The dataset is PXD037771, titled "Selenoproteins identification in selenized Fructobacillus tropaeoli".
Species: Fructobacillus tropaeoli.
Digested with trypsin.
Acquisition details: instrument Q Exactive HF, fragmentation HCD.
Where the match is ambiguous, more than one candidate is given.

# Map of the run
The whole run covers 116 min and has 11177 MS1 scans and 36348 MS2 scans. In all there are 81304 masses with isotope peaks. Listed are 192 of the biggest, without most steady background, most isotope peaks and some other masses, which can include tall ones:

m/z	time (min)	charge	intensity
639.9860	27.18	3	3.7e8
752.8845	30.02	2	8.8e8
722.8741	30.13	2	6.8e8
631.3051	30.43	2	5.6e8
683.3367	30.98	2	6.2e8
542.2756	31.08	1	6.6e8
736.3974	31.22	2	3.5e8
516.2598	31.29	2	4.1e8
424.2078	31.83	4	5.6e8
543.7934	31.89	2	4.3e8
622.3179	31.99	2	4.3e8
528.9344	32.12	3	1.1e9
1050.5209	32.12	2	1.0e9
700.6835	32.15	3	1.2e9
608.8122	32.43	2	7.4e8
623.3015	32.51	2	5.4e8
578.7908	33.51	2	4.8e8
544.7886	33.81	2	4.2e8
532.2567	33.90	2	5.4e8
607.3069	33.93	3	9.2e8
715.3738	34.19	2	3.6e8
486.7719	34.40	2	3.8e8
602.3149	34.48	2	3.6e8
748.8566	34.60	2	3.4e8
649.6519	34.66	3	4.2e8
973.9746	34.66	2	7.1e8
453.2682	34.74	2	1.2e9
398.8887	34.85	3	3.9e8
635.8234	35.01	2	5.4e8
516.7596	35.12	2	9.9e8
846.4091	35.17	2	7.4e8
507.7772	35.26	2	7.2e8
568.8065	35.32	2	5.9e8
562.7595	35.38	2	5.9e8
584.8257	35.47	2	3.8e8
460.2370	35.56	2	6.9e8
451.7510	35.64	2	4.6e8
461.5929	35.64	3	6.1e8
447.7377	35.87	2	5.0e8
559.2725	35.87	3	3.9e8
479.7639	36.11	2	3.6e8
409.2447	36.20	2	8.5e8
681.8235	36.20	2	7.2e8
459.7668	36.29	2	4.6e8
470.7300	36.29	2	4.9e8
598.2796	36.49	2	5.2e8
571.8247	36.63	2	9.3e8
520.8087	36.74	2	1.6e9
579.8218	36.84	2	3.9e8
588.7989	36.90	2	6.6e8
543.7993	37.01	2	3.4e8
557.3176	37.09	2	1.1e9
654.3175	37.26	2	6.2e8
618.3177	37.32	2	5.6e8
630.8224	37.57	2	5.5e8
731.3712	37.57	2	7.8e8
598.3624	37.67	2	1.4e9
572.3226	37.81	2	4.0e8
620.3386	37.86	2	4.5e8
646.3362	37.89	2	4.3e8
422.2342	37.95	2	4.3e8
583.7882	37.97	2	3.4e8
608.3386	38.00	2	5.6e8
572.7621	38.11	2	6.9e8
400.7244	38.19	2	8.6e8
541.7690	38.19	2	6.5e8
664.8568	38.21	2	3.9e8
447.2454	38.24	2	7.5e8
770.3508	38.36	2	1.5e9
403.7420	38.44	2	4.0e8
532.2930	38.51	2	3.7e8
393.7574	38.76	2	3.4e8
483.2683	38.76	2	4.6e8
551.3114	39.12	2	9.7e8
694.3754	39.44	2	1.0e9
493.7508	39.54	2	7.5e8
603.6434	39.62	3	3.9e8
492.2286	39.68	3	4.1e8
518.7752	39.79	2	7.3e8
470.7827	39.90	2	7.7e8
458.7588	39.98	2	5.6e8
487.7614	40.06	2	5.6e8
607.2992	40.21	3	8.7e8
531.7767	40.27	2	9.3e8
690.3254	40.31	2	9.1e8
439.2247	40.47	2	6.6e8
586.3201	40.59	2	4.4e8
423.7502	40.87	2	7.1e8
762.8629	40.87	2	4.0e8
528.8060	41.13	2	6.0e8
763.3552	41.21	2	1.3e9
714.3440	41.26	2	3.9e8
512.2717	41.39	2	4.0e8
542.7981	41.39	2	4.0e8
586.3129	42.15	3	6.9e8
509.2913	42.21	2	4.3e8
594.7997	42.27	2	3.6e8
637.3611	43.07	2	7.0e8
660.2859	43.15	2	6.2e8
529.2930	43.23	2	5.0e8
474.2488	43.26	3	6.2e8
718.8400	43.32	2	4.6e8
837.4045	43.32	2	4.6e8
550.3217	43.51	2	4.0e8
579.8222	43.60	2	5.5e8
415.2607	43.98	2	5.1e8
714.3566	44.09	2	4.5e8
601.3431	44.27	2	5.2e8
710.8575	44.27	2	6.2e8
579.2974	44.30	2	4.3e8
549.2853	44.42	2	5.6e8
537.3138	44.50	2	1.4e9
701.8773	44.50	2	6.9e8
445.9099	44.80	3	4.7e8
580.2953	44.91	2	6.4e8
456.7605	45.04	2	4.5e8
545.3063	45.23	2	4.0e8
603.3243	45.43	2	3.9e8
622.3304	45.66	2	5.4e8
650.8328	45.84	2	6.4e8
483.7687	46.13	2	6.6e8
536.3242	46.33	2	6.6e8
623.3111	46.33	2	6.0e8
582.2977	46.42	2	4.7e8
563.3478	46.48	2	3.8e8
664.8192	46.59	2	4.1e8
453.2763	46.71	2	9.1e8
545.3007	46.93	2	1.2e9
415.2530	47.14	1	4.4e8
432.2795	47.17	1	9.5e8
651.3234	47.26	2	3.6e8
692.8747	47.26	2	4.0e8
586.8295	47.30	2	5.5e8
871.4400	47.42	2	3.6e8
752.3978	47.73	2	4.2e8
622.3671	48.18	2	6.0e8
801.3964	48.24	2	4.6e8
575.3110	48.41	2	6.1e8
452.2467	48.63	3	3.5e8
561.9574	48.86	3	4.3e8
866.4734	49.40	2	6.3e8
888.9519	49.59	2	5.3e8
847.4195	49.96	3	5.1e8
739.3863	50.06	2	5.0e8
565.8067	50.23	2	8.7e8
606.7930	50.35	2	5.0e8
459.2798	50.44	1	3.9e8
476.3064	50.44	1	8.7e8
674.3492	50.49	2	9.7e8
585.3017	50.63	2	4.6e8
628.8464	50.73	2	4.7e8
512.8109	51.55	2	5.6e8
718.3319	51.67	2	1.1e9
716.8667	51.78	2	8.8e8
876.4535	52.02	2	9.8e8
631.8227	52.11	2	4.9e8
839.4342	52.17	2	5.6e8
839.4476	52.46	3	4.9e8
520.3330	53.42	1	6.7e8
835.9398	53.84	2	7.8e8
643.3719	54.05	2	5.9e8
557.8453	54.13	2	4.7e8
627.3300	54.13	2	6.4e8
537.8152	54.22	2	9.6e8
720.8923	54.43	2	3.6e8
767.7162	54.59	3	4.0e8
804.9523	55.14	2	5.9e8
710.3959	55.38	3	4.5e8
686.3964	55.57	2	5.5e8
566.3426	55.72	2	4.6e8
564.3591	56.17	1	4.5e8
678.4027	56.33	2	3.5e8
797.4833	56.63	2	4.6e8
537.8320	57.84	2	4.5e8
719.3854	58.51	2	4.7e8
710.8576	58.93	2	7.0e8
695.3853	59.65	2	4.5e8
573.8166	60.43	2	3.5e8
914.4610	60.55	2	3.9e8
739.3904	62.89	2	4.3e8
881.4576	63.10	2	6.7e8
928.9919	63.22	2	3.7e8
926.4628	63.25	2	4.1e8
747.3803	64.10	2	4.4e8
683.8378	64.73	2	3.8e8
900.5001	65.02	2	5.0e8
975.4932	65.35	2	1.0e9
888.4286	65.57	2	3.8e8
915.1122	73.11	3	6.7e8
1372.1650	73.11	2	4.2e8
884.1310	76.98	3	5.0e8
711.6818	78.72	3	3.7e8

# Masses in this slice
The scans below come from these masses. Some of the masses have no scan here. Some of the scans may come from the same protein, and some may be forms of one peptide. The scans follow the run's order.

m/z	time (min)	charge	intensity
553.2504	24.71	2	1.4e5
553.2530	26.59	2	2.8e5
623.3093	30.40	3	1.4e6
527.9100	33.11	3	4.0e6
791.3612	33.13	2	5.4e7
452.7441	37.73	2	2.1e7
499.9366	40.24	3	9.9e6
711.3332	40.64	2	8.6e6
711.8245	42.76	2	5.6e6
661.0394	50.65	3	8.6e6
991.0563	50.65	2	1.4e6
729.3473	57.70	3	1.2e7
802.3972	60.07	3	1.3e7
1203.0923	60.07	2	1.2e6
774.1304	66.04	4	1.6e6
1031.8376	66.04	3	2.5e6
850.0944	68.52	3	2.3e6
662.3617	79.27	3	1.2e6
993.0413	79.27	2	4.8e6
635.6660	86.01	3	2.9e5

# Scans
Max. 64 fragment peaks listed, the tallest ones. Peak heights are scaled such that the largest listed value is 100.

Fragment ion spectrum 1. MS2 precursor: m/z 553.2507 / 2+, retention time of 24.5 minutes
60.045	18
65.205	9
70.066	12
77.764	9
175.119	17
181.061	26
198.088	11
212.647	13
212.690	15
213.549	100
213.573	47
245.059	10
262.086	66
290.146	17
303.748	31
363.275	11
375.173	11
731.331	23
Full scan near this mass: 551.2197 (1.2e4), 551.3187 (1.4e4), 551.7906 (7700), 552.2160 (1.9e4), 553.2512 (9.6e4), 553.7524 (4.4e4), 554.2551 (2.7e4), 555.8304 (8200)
Ion assignments:
70.066  Imm-P
175.119  y1
198.088  b2-CH4SO
245.059  b2-NH3
262.086  b2
290.146  y2
375.173  b3
731.331  y6
Sequence: NM[+15.9949]LPQTDDR (99%)
Source protein: Restriction endonuclease Mrr (Mrr) (R53137_KAKDMLNK_01133, A0ABM9MXT2)

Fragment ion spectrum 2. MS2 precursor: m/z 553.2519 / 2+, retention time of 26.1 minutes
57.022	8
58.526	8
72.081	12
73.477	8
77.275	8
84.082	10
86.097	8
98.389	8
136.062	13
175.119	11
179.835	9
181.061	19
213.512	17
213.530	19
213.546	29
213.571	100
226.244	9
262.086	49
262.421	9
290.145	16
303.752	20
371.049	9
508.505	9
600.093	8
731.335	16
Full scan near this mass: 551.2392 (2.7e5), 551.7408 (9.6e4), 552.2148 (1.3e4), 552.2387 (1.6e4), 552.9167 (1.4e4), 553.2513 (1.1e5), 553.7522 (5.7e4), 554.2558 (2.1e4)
The same precursor as scan 1, but 2 min later. Recurring here: scan 1's b2, y1, y2 and y6.
Ion assignments:
86.097  Imm-L/I
175.119  y1
262.086  b2
290.145  y2
731.335  y6
Sequence: NM[+15.9949]LPQTDDR (99%)
Source protein: Restriction endonuclease Mrr (Mrr) (R53137_KAKDMLNK_01133, A0ABM9MXT2)

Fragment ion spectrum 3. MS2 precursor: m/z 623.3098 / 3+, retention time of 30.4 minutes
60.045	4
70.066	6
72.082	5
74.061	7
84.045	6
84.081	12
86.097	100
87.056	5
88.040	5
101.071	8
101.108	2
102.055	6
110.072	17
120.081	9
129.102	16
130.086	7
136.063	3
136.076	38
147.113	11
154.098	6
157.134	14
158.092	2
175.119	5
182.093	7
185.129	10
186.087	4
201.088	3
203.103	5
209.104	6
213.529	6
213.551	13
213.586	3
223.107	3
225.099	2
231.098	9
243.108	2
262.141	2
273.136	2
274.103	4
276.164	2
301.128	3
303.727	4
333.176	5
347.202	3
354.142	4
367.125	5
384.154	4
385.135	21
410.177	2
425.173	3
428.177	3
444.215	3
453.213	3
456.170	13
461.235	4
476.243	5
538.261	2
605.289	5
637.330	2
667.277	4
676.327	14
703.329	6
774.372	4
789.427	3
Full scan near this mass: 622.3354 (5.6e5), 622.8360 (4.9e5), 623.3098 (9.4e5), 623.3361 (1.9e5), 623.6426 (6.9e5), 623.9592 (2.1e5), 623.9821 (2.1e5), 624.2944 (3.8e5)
Ion assignments:
60.045  Imm-S
72.082  Imm-V
74.061  y1++
84.045  Imm-E-H2O
84.081  Imm-K-NH3
86.097  Imm-L/I
87.056  Imm-N
88.040  Imm-D
101.071  Imm-Q
101.108  Imm-K
102.055  Imm-E
110.072  Imm-H
129.102  y1-H2O
130.086  y1-NH3
147.113  y1
157.134  a2
185.129  b2
262.141  y2
274.103  SGE internal
333.176  y3
354.142  SEH internal
461.235  y4
538.261  b5
637.330  b6
703.329  y6
774.372  y7
Sequence: LASEHVSGEALANQQADK (99%)
Source protein: Outer membrane porin OmpC/OmpF/PhoE (OmpC) (R53137_KAKDMLNK_01124, A0ABM9MXR3)

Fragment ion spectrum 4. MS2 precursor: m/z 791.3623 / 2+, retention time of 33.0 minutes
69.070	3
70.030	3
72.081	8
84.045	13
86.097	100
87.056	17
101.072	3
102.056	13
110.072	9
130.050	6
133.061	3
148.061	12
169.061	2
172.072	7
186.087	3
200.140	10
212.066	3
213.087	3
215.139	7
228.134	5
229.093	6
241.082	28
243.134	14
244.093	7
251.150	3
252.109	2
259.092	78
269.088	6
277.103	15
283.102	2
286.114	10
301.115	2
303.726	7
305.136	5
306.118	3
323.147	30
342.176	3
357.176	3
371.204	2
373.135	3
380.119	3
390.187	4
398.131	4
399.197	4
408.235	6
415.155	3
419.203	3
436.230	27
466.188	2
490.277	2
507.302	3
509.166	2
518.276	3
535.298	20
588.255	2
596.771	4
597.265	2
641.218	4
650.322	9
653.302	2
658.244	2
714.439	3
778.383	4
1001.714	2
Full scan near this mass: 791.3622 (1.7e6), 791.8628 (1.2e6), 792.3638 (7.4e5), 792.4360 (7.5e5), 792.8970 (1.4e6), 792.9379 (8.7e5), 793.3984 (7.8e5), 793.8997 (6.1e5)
Ion assignments:
72.081  Imm-V
84.045  Imm-E-H2O
86.097  Imm-L/I
87.056  Imm-N
101.072  Imm-Q
102.056  Imm-E
110.072  Imm-H
130.050  y1-H2O
148.061  y1
169.061  b2-NH3
172.072  GN internal
186.087  b2
200.140  NI-CO internal
215.139  IE-CO internal
228.134  NI internal
229.093  NN internal
243.134  IE internal
244.093  DQ internal
251.150  HL internal
252.109  NH internal
259.092  y2-H2O
277.103  y2
283.102  EGN-H2O internal
286.114  GNN internal
301.115  EGN internal
305.136  b3-H2O
306.118  b3-NH3
323.147  b3
342.176  NNI internal
357.176  NIE internal
373.135  DQE internal
390.187  y3
399.197  GNNI internal
408.235  a4
415.155  EGNN internal
419.203  b4-NH3
436.230  b4
507.302  a5
518.276  b5-NH3
535.298  b5
588.255  b11-NH3++
596.771  b11++
650.322  b6
778.383  b7
Sequence: ANHLVDQEGNNIEE (99%)
Source protein: Citrate lyase subunit beta (R53137_KAKDMLNK_00190, A0ABN9YPG2)

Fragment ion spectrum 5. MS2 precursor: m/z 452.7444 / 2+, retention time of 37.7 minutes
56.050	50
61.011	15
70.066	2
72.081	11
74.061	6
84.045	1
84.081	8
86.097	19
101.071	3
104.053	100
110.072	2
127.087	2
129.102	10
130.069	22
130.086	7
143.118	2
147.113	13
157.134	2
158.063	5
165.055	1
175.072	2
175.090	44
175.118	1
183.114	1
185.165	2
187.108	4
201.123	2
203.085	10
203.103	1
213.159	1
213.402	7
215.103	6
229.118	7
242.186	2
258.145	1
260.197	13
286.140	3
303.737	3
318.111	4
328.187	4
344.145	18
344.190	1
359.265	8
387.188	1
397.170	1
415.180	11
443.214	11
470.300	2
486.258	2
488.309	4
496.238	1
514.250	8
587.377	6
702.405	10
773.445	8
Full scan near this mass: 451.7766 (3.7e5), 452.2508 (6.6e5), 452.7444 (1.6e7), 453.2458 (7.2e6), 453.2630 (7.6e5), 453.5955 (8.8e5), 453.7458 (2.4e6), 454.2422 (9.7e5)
Ion assignments:
72.081  Imm-V
84.045  Imm-E-H2O
84.081  Imm-K-NH3
86.097  Imm-L/I
104.053  Imm-M
129.102  y1-H2O
130.086  y1-NH3
147.113  y1
175.090  a2
185.165  VI-CO internal
187.108  DV-CO internal
201.123  VE-CO internal
203.085  b2
213.159  VI internal
215.103  DV internal
229.118  VE internal
242.186  y2-H2O
260.197  y2
286.140  ADV internal
318.111  b3
328.187  VEV internal
344.145  DVE internal
359.265  y3
415.180  ADVE internal
443.214  DVEV internal
470.300  y4-H2O
488.309  y4
587.377  y5
702.405  y6
773.445  y7
Sequence: MADVEVIK (99%)
Source protein: DUF2187 domain-containing protein (FTRO_0021100, A0A3F3HE99)

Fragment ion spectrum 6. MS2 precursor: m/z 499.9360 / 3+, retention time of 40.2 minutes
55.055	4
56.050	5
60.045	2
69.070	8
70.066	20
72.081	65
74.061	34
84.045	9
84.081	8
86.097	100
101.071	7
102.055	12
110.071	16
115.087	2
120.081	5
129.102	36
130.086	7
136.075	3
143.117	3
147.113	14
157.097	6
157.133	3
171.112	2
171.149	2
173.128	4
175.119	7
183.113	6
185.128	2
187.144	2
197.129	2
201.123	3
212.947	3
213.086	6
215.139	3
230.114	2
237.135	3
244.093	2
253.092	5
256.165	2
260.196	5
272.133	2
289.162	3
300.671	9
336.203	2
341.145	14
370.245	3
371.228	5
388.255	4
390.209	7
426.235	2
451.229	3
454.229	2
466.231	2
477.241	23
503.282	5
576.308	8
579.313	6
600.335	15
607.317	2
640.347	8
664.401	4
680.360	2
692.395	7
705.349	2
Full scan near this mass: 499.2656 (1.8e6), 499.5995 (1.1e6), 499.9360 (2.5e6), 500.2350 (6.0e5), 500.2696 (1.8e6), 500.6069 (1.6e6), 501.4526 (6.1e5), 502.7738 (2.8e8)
Ion assignments:
70.066  Imm-P
74.061  y1++
84.045  Imm-Q-NH3
84.081  Imm-K-NH3
86.097  Imm-L/I
101.071  a1
129.102  y1-H2O
130.086  y1-NH3
147.113  y1
260.196  y2
300.671  y5++
341.145  PDQ internal
370.245  y3-H2O
371.228  y3-NH3
388.255  y3
454.229  LPDQ internal
503.282  y4
600.335  y5
Sequence: QQAQDLTLPDQIK (90%)
Source protein: Uncharacterized protein (FTRO_0810010, A0A3F3H2K6)

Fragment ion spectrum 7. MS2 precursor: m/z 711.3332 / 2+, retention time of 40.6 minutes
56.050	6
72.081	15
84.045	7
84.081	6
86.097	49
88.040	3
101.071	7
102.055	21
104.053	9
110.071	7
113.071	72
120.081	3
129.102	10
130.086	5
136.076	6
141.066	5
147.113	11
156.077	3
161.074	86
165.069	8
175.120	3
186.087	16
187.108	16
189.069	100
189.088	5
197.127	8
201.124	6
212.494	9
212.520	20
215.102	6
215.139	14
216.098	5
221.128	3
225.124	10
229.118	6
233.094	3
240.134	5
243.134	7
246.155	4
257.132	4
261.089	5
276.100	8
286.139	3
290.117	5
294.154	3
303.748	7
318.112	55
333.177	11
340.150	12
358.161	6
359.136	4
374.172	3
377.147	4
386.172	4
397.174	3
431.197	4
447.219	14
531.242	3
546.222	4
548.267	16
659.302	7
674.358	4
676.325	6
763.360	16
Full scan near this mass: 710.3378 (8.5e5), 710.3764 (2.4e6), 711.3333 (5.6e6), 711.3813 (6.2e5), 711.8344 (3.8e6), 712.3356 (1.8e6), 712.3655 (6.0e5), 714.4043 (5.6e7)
Ion assignments:
84.045  Imm-E-H2O
84.081  Imm-K-NH3
86.097  Imm-L/I
88.040  Imm-D
101.071  Imm-Q
102.055  Imm-E
104.053  Imm-M
129.102  y1-H2O
130.086  y1-NH3
147.113  y1
161.074  a2
189.069  b2
201.124  LS internal
215.139  EL-CO internal
216.098  SQ internal
225.124  EL-H2O internal
229.118  LD internal
233.094  ME-CO internal
243.134  EL internal
261.089  ME internal
290.117  a3
318.112  b3
333.177  y3
340.150  ELD-H2O internal
358.161  ELD internal
374.172  MEL internal
431.197  b4
447.219  y4
531.242  y5-NH3
546.222  b5
548.267  y5
659.302  b6
676.325  y6
763.360  y7
Sequence: GMELDLSQTNGEK (99%)
Source protein: Restriction endonuclease Mrr (Mrr) (R53137_KAKDMLNK_01133, A0ABM9MXT2)

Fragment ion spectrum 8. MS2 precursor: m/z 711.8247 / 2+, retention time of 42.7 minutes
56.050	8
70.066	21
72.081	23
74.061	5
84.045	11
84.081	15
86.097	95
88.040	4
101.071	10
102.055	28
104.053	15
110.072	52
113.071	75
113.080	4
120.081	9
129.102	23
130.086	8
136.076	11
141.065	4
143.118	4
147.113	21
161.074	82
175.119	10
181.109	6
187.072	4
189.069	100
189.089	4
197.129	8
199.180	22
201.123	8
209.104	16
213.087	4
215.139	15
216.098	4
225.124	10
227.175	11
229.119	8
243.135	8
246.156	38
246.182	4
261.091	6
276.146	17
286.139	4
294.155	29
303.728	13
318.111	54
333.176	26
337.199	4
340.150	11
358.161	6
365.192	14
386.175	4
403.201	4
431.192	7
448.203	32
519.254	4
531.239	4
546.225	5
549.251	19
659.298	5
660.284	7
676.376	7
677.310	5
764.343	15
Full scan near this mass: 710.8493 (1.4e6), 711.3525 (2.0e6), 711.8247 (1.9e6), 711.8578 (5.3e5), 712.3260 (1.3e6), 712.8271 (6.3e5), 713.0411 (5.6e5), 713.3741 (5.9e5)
Against scan 7, this peptide measures about 0.98 Da heavier. Shared peaks include that scan's b2, b3, b4, b5, y1 and y3. Moved by the same mass: scan 7's y4 to 448.203, y5 to 549.251, y6 to 677.310, y7 to 764.343.
Ion assignments:
74.061  Imm-T
84.045  Imm-E-H2O
84.081  Imm-K-NH3
86.097  Imm-L/I
88.040  Imm-D
101.071  Imm-Q
102.055  Imm-E
104.053  Imm-M
129.102  y1-H2O
130.086  y1-NH3
147.113  y1
161.074  a2
187.072  GE internal
189.069  b2
201.123  LS internal
215.139  EL-CO internal
216.098  SQ internal
225.124  EL-H2O internal
229.119  LD internal
243.135  EL internal
261.091  ME internal
318.111  b3
333.176  y3
340.150  ELD-H2O internal
358.161  ELD internal
403.201  a4
431.192  b4
448.203  y4
531.239  y5-H2O
546.225  b5
549.251  y5
660.284  y6-NH3
677.310  y6
764.343  y7
Sequence: GMELDLSQTN[+0.9840]GEK (99%)
Source protein: Restriction endonuclease Mrr (Mrr) (R53137_KAKDMLNK_01133, A0ABM9MXT2)

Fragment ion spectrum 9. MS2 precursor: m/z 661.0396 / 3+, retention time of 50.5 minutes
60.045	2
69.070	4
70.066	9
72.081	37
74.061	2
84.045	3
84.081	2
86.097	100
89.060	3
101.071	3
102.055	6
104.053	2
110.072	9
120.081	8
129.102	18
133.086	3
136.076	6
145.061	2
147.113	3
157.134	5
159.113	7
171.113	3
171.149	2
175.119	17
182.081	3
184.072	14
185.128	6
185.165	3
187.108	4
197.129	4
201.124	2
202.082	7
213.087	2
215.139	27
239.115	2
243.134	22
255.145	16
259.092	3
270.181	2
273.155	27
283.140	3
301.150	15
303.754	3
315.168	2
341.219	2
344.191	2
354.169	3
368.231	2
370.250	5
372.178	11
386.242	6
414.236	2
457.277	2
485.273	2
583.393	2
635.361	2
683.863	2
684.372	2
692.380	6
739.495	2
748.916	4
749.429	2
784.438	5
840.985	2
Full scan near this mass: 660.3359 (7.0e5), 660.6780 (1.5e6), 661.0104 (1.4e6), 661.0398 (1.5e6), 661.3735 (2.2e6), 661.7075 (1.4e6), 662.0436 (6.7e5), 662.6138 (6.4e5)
Ion assignments:
60.045  Imm-S
70.066  Imm-P
72.081  Imm-V
84.045  Imm-Q-NH3
86.097  Imm-L/I
101.071  Imm-Q
104.053  Imm-M
145.061  b2
157.134  IA-CO internal
175.119  y1
184.072  b3-H2O
185.128  IA internal
197.129  PV internal
202.082  b3
270.181  GVI internal
273.155  a4
283.140  b4-H2O
301.150  b4
341.219  GVIA internal
370.250  y6++
386.242  a5
414.236  b5
457.277  a6
485.273  b6
583.393  y5
635.361  y11++
683.863  y12-NH3++
692.380  y12++
739.495  y6
748.916  y13++
784.438  y14++
840.985  y15++
Sequence: GSGVIAINGQMVDRPVVLR (99%)
Source protein: Citrate lyase subunit beta (R53137_KAKDMLNK_00190, A0ABN9YPG2)

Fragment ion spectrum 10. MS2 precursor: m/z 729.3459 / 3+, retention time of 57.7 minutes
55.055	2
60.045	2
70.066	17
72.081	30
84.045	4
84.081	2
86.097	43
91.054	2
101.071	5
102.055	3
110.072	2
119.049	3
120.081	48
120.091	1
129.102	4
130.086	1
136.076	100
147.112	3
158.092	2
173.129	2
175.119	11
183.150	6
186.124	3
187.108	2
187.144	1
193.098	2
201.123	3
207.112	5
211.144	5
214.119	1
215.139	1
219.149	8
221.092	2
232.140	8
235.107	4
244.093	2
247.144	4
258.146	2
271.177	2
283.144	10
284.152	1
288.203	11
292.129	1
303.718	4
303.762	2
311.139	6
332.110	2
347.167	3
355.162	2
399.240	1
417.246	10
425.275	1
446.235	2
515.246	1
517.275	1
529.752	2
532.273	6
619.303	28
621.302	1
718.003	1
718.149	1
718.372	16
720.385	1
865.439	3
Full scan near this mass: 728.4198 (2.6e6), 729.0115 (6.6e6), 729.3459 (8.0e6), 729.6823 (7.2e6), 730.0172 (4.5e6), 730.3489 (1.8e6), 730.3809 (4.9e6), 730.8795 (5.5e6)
Ion assignments:
60.045  Imm-S
72.081  Imm-V
84.045  Imm-E-H2O
86.097  Imm-L/I
101.071  Imm-Q
102.055  Imm-E
110.072  Imm-H
120.081  Imm-F
136.076  Imm-Y
158.092  y1-NH3
173.129  a2
175.119  y1
187.108  VS internal
193.098  GY-CO internal
201.123  b2
207.112  YA-CO internal
219.149  FV-CO internal
221.092  GY internal
235.107  YA internal
244.093  QD internal
247.144  FV internal
271.177  y2-NH3
288.203  y2
292.129  GYA internal
311.139  b6-NH3++
332.110  SDE internal
399.240  y3-H2O
417.246  y3
515.246  y4-NH3
532.273  y4
619.303  y5
718.372  y6
865.439  y7
Sequence: LSQDHGLDGYAYFVSDELR isolated at M+1 (90%)
Source protein: Restriction endonuclease Mrr (Mrr) (R53137_KAKDMLNK_01133, A0ABM9MXT2)

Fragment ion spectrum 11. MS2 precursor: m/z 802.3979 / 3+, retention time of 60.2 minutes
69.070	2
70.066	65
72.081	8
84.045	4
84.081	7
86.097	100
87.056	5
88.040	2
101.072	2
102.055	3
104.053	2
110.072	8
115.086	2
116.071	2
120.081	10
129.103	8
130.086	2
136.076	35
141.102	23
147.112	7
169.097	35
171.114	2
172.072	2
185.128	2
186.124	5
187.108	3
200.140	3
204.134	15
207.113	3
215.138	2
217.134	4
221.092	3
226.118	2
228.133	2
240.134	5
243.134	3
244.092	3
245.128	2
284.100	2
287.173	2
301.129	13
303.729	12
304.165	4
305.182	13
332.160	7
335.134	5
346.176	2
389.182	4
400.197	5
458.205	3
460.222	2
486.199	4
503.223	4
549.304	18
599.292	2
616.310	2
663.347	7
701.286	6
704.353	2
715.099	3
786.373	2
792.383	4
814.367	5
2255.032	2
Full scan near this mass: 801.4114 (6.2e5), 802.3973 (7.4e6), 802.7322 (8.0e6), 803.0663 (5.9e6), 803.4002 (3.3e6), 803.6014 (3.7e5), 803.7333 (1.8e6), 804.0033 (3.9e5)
Ion assignments:
70.066  Imm-P
72.081  Imm-V
84.045  Imm-E-H2O
84.081  Imm-K-NH3
86.097  Imm-L/I
87.056  Imm-N
88.040  Imm-D
102.055  Imm-E
110.072  Imm-H
120.081  Imm-F
129.103  y1-H2O
130.086  y1-NH3
136.076  Imm-Y
141.102  AP-CO internal
147.112  y1
169.097  AP internal
172.072  GN internal
185.128  LA internal
186.124  y2-H2O
187.108  y2-NH3
200.140  NL-CO internal
204.134  y2
215.138  EL-CO internal
217.134  PF-CO internal
221.092  YG internal
228.133  NL internal
240.134  APA internal
243.134  EL internal
244.092  EN internal
245.128  PF internal
287.173  y3-H2O
301.129  b2
305.182  y3
332.160  PAY internal
335.134  YGN internal
346.176  PFT internal
389.182  PAYG internal
400.197  b3
460.222  NPFT internal
503.223  PAYGN internal
549.304  y5
616.310  PAYGNL internal
663.347  y6
701.286  b6
704.353  y13++
786.373  a7
792.383  y7
814.367  b7
Sequence: YHVGDELLAPAYGNLENPFTGK (99%)
Source protein: DUF2187 domain-containing protein (FTRO_0021100, A0A3F3HE99)

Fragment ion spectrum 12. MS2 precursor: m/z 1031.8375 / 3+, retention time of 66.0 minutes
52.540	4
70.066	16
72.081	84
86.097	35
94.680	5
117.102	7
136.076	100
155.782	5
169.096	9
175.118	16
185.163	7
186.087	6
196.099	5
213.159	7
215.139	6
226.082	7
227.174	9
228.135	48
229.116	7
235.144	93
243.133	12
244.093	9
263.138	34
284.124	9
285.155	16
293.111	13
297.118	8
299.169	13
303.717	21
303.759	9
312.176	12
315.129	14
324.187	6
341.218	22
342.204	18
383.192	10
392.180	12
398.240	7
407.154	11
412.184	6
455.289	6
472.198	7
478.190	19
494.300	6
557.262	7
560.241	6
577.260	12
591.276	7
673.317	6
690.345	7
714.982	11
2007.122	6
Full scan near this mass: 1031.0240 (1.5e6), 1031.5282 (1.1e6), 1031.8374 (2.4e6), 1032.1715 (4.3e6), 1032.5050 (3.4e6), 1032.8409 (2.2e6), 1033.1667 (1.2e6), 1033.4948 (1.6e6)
Ion assignments:
70.066  Imm-P
72.081  Imm-V
86.097  Imm-L/I
136.076  Imm-Y
169.096  PA internal
175.118  y1
185.163  LV-CO internal
186.087  NA internal
213.159  LV internal
215.139  EI-CO internal
226.082  EN-H2O internal
227.174  LL internal
229.116  VE internal
235.144  a2
243.133  EI internal
244.093  EN internal
263.138  b2
284.124  DPA internal
285.155  AVN internal
293.111  YE internal
297.118  ENA-H2O internal
299.169  NAL internal
312.176  y2
315.129  ENA internal
342.204  LVE internal
392.180  b3
407.154  YEN internal
412.184  PADQ internal
478.190  YENA internal
557.262  y4
577.260  b5
673.317  b6-NH3
690.345  b6
Sequence: VYENALLVEIIENDPADQPAVNEMNHR (90%)
Source protein: DUF2187 domain-containing protein (FTRO_0021100, A0A3F3HE99)

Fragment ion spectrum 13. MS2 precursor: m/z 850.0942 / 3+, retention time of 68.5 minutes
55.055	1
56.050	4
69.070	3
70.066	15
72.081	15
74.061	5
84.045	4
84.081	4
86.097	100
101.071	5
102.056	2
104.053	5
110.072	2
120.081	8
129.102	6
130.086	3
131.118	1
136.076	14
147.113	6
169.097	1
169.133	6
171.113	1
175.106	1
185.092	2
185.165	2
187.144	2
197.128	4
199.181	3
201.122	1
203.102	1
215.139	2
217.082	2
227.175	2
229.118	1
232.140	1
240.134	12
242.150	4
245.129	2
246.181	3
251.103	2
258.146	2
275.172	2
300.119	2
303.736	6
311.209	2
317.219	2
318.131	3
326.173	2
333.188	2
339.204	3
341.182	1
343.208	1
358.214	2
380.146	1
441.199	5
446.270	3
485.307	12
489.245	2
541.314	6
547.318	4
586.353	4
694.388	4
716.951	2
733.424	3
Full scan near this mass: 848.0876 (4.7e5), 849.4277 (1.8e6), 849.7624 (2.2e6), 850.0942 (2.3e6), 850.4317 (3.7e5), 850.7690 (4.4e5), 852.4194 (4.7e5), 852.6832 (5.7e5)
Ion assignments:
70.066  Imm-P
72.081  Imm-V
74.061  y1++
84.045  Imm-Q-NH3
84.081  Imm-K-NH3
86.097  Imm-L/I
101.071  Imm-Q
120.081  Imm-F
129.102  y1-H2O
130.086  y1-NH3
136.076  Imm-Y
147.113  y1
169.097  PA internal
171.113  GI internal
175.106  TT-CO internal
185.092  TT-H2O internal
187.144  IT-CO internal
197.128  IT-H2O internal
199.181  IL-CO internal
201.122  SI internal
203.102  TT internal
215.139  IT internal
217.082  TD internal
227.175  IL internal
240.134  b3-H2O
242.150  IQ internal
246.181  y2
258.146  b3
300.119  TTD-H2O internal
317.219  y3
318.131  TTD internal
339.204  PAAV internal
341.182  TPAA internal
358.214  y7-H2O++
380.146  TDY internal
485.307  y5
586.353  y6
733.424  y7
Sequence: GSIQN[+0.9840]GTDYGILITTDYFTPAAVK isolated at M+2 (55%)
Source protein: Restriction endonuclease Mrr (Mrr) (R53137_KAKDMLNK_01133, A0ABM9MXT2), if the peptide is right

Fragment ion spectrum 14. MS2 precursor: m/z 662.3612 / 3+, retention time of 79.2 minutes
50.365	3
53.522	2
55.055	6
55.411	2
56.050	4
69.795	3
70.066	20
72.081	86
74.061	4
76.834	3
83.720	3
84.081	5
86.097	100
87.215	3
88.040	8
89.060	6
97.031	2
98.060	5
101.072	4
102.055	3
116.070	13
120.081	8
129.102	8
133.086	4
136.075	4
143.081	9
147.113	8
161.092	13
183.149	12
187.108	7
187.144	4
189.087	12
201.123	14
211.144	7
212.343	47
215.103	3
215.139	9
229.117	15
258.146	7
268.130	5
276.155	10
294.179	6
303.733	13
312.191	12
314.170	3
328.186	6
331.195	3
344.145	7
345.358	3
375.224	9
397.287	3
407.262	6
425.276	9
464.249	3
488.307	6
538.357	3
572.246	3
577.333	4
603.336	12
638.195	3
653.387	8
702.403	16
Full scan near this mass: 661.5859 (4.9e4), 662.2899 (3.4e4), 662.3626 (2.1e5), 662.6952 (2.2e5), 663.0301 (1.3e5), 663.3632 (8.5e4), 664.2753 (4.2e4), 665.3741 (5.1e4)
Ion assignments:
70.066  Imm-P
72.081  Imm-V
74.061  y1++
84.081  Imm-K-NH3
86.097  Imm-L/I
88.040  Imm-D
102.055  Imm-E
129.102  y1-H2O
147.113  y1
161.092  a2
183.149  PI-CO internal
187.108  DV-CO internal
187.144  IT-CO internal
189.087  b2
201.123  LD-CO internal
211.144  PI internal
215.103  DV internal
215.139  IT internal
229.117  LD internal
258.146  a3
268.130  b3-H2O
276.155  y2
294.179  TPI-H2O internal
312.191  TPI internal
314.170  DVV internal
328.186  VDL internal
344.145  DLD internal
375.224  y3
425.276  PITL internal
488.307  y4
538.357  PITLL internal
603.336  y5
653.387  PITLLD internal
702.403  y6
Sequence: STPITLLDLDDVVDLVEK (90%)
Source protein: Restriction endonuclease Mrr (Mrr) (R53137_KAKDMLNK_01133, A0ABM9MXT2)

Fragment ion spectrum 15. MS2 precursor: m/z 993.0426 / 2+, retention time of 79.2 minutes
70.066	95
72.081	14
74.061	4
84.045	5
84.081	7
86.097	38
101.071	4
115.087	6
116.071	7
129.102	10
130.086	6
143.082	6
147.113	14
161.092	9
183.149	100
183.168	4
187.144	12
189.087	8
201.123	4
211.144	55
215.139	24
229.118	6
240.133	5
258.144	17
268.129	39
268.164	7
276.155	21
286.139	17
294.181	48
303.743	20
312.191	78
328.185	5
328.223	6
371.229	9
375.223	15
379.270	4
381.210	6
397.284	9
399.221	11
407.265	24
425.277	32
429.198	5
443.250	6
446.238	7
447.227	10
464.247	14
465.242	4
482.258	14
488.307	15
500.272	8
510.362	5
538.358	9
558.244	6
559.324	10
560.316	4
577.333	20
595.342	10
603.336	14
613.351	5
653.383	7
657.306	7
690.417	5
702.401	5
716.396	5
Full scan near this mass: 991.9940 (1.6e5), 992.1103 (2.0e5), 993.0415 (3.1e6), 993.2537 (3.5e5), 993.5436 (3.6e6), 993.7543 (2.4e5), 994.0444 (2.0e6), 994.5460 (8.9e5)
Same neutral mass as scan 14, in a different charge state and at about the same time. Shared peaks include that scan's b2, y1, y2, y3, y4, y5 and y6.
Ion assignments:
70.066  Imm-P
72.081  Imm-V
74.061  Imm-T
84.045  Imm-E-H2O
84.081  Imm-K-NH3
86.097  Imm-L/I
129.102  y1-H2O
130.086  y1-NH3
147.113  y1
161.092  a2
189.087  b2
258.144  a3
268.129  b3-H2O
276.155  y2
286.139  b3
294.181  TPI-H2O internal
312.191  TPI internal
328.185  VDL internal
328.223  ITL internal
371.229  a4
375.223  y3
381.210  b4-H2O
399.221  b4
425.277  PITL internal
429.198  DDVV internal
443.250  TLLD internal
482.258  b5-H2O
488.307  y4
500.272  b5
538.358  PITLL internal
595.342  b6-H2O
603.336  y5
613.351  b6
653.383  PITLLD internal
702.401  y6
Sequence: STPITLLDLDDVVDLVEK (99%)
Source protein: Restriction endonuclease Mrr (Mrr) (R53137_KAKDMLNK_01133, A0ABM9MXT2)

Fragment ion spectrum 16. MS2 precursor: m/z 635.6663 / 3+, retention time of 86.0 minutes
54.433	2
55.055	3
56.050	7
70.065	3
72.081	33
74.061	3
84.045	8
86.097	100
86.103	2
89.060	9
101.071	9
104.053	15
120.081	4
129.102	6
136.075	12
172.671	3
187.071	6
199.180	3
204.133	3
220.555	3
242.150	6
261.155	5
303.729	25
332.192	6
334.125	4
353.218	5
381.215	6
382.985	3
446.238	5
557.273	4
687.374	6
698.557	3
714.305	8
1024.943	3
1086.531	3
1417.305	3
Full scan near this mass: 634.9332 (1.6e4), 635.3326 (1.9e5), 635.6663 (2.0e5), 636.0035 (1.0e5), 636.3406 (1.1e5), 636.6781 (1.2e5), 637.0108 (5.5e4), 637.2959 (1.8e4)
Ion assignments:
72.081  Imm-V
74.061  y1++
84.045  Imm-E-H2O
86.097  Imm-L/I
101.071  Imm-Q
104.053  Imm-M
129.102  y1-H2O
187.071  b2
204.133  y2
242.150  LQ internal
261.155  y3
332.192  y4
334.125  MMA internal
381.215  b4-H2O
446.238  y5
557.273  y6-NH3
687.374  y7
Sequence: EGIVMMALLQMLQNAGGK isolated at M+1 (90%)
Source protein: Restriction endonuclease Mrr (Mrr) (R53137_KAKDMLNK_01133, A0ABM9MXT2)

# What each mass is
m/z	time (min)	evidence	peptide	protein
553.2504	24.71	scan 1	NM[+15.9949]LPQTDDR	Restriction endonuclease Mrr (Mrr) (A0ABM9MXT2)
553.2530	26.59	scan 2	NM[+15.9949]LPQTDDR	Restriction endonuclease Mrr (Mrr) (A0ABM9MXT2)
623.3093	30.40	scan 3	LASEHVSGEALANQQADK	Outer membrane porin OmpC/OmpF/PhoE (OmpC) (A0ABM9MXR3)
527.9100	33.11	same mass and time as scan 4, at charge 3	ANHLVDQEGNNIEE	Citrate lyase subunit beta (A0ABN9YPG2)
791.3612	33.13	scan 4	ANHLVDQEGNNIEE	Citrate lyase subunit beta (A0ABN9YPG2)
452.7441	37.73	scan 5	MADVEVIK	DUF2187 domain-containing protein (A0A3F3HE99)
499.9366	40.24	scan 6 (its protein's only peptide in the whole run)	QQAQDLTLPDQIK	Uncharacterized protein (A0A3F3H2K6) (rests on one peptide)
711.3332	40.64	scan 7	GMELDLSQTNGEK	Restriction endonuclease Mrr (Mrr) (A0ABM9MXT2)
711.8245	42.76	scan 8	GMELDLSQTN[+0.9840]GEK	Restriction endonuclease Mrr (Mrr) (A0ABM9MXT2)
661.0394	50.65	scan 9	GSGVIAINGQMVDRPVVLR	Citrate lyase subunit beta (A0ABN9YPG2)
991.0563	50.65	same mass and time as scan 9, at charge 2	GSGVIAINGQMVDRPVVLR	Citrate lyase subunit beta (A0ABN9YPG2)
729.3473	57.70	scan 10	LSQDHGLDGYAYFVSDELR isolated at M+1	Restriction endonuclease Mrr (Mrr) (A0ABM9MXT2)
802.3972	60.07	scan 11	YHVGDELLAPAYGNLENPFTGK	DUF2187 domain-containing protein (A0A3F3HE99)
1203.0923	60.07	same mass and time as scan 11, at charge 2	YHVGDELLAPAYGNLENPFTGK	DUF2187 domain-containing protein (A0A3F3HE99)
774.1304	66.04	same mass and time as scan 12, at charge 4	VYENALLVEIIENDPADQPAVNEMNHR	DUF2187 domain-containing protein (A0A3F3HE99)
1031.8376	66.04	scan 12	VYENALLVEIIENDPADQPAVNEMNHR	DUF2187 domain-containing protein (A0A3F3HE99)
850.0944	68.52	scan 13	GSIQN[+0.9840]GTDYGILITTDYFTPAAVK isolated at M+2 (uncertain)	Restriction endonuclease Mrr (Mrr) (A0ABM9MXT2), if the peptide is right
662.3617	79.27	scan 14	STPITLLDLDDVVDLVEK	Restriction endonuclease Mrr (Mrr) (A0ABM9MXT2)
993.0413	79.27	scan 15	STPITLLDLDDVVDLVEK	Restriction endonuclease Mrr (Mrr) (A0ABM9MXT2)
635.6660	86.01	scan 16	EGIVMMALLQMLQNAGGK isolated at M+1	Restriction endonuclease Mrr (Mrr) (A0ABM9MXT2)

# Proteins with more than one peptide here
- Scans 1, 2, 7, 8, 10, 14, 15 and 16: 5 peptides of Restriction endonuclease Mrr (Mrr) (R53137_KAKDMLNK_01133, A0ABM9MXT2). These scans cover residues 17-34, 42-50, 103-115, 207-225 and 281-298 of its 317 residues. Scan 13 may belong here too.
- Scans 4 and 9: 2 peptides of Citrate lyase subunit beta (R53137_KAKDMLNK_00190, A0ABN9YPG2). These scans cover residues 262-280 and 290-303 of its 303 residues.
- Scans 5, 11 and 12: 3 peptides of DUF2187 domain-containing protein (FTRO_0021100, A0A3F3HE99). These scans cover residues 12-33, 37-63 and 68-75 of its 84 residues.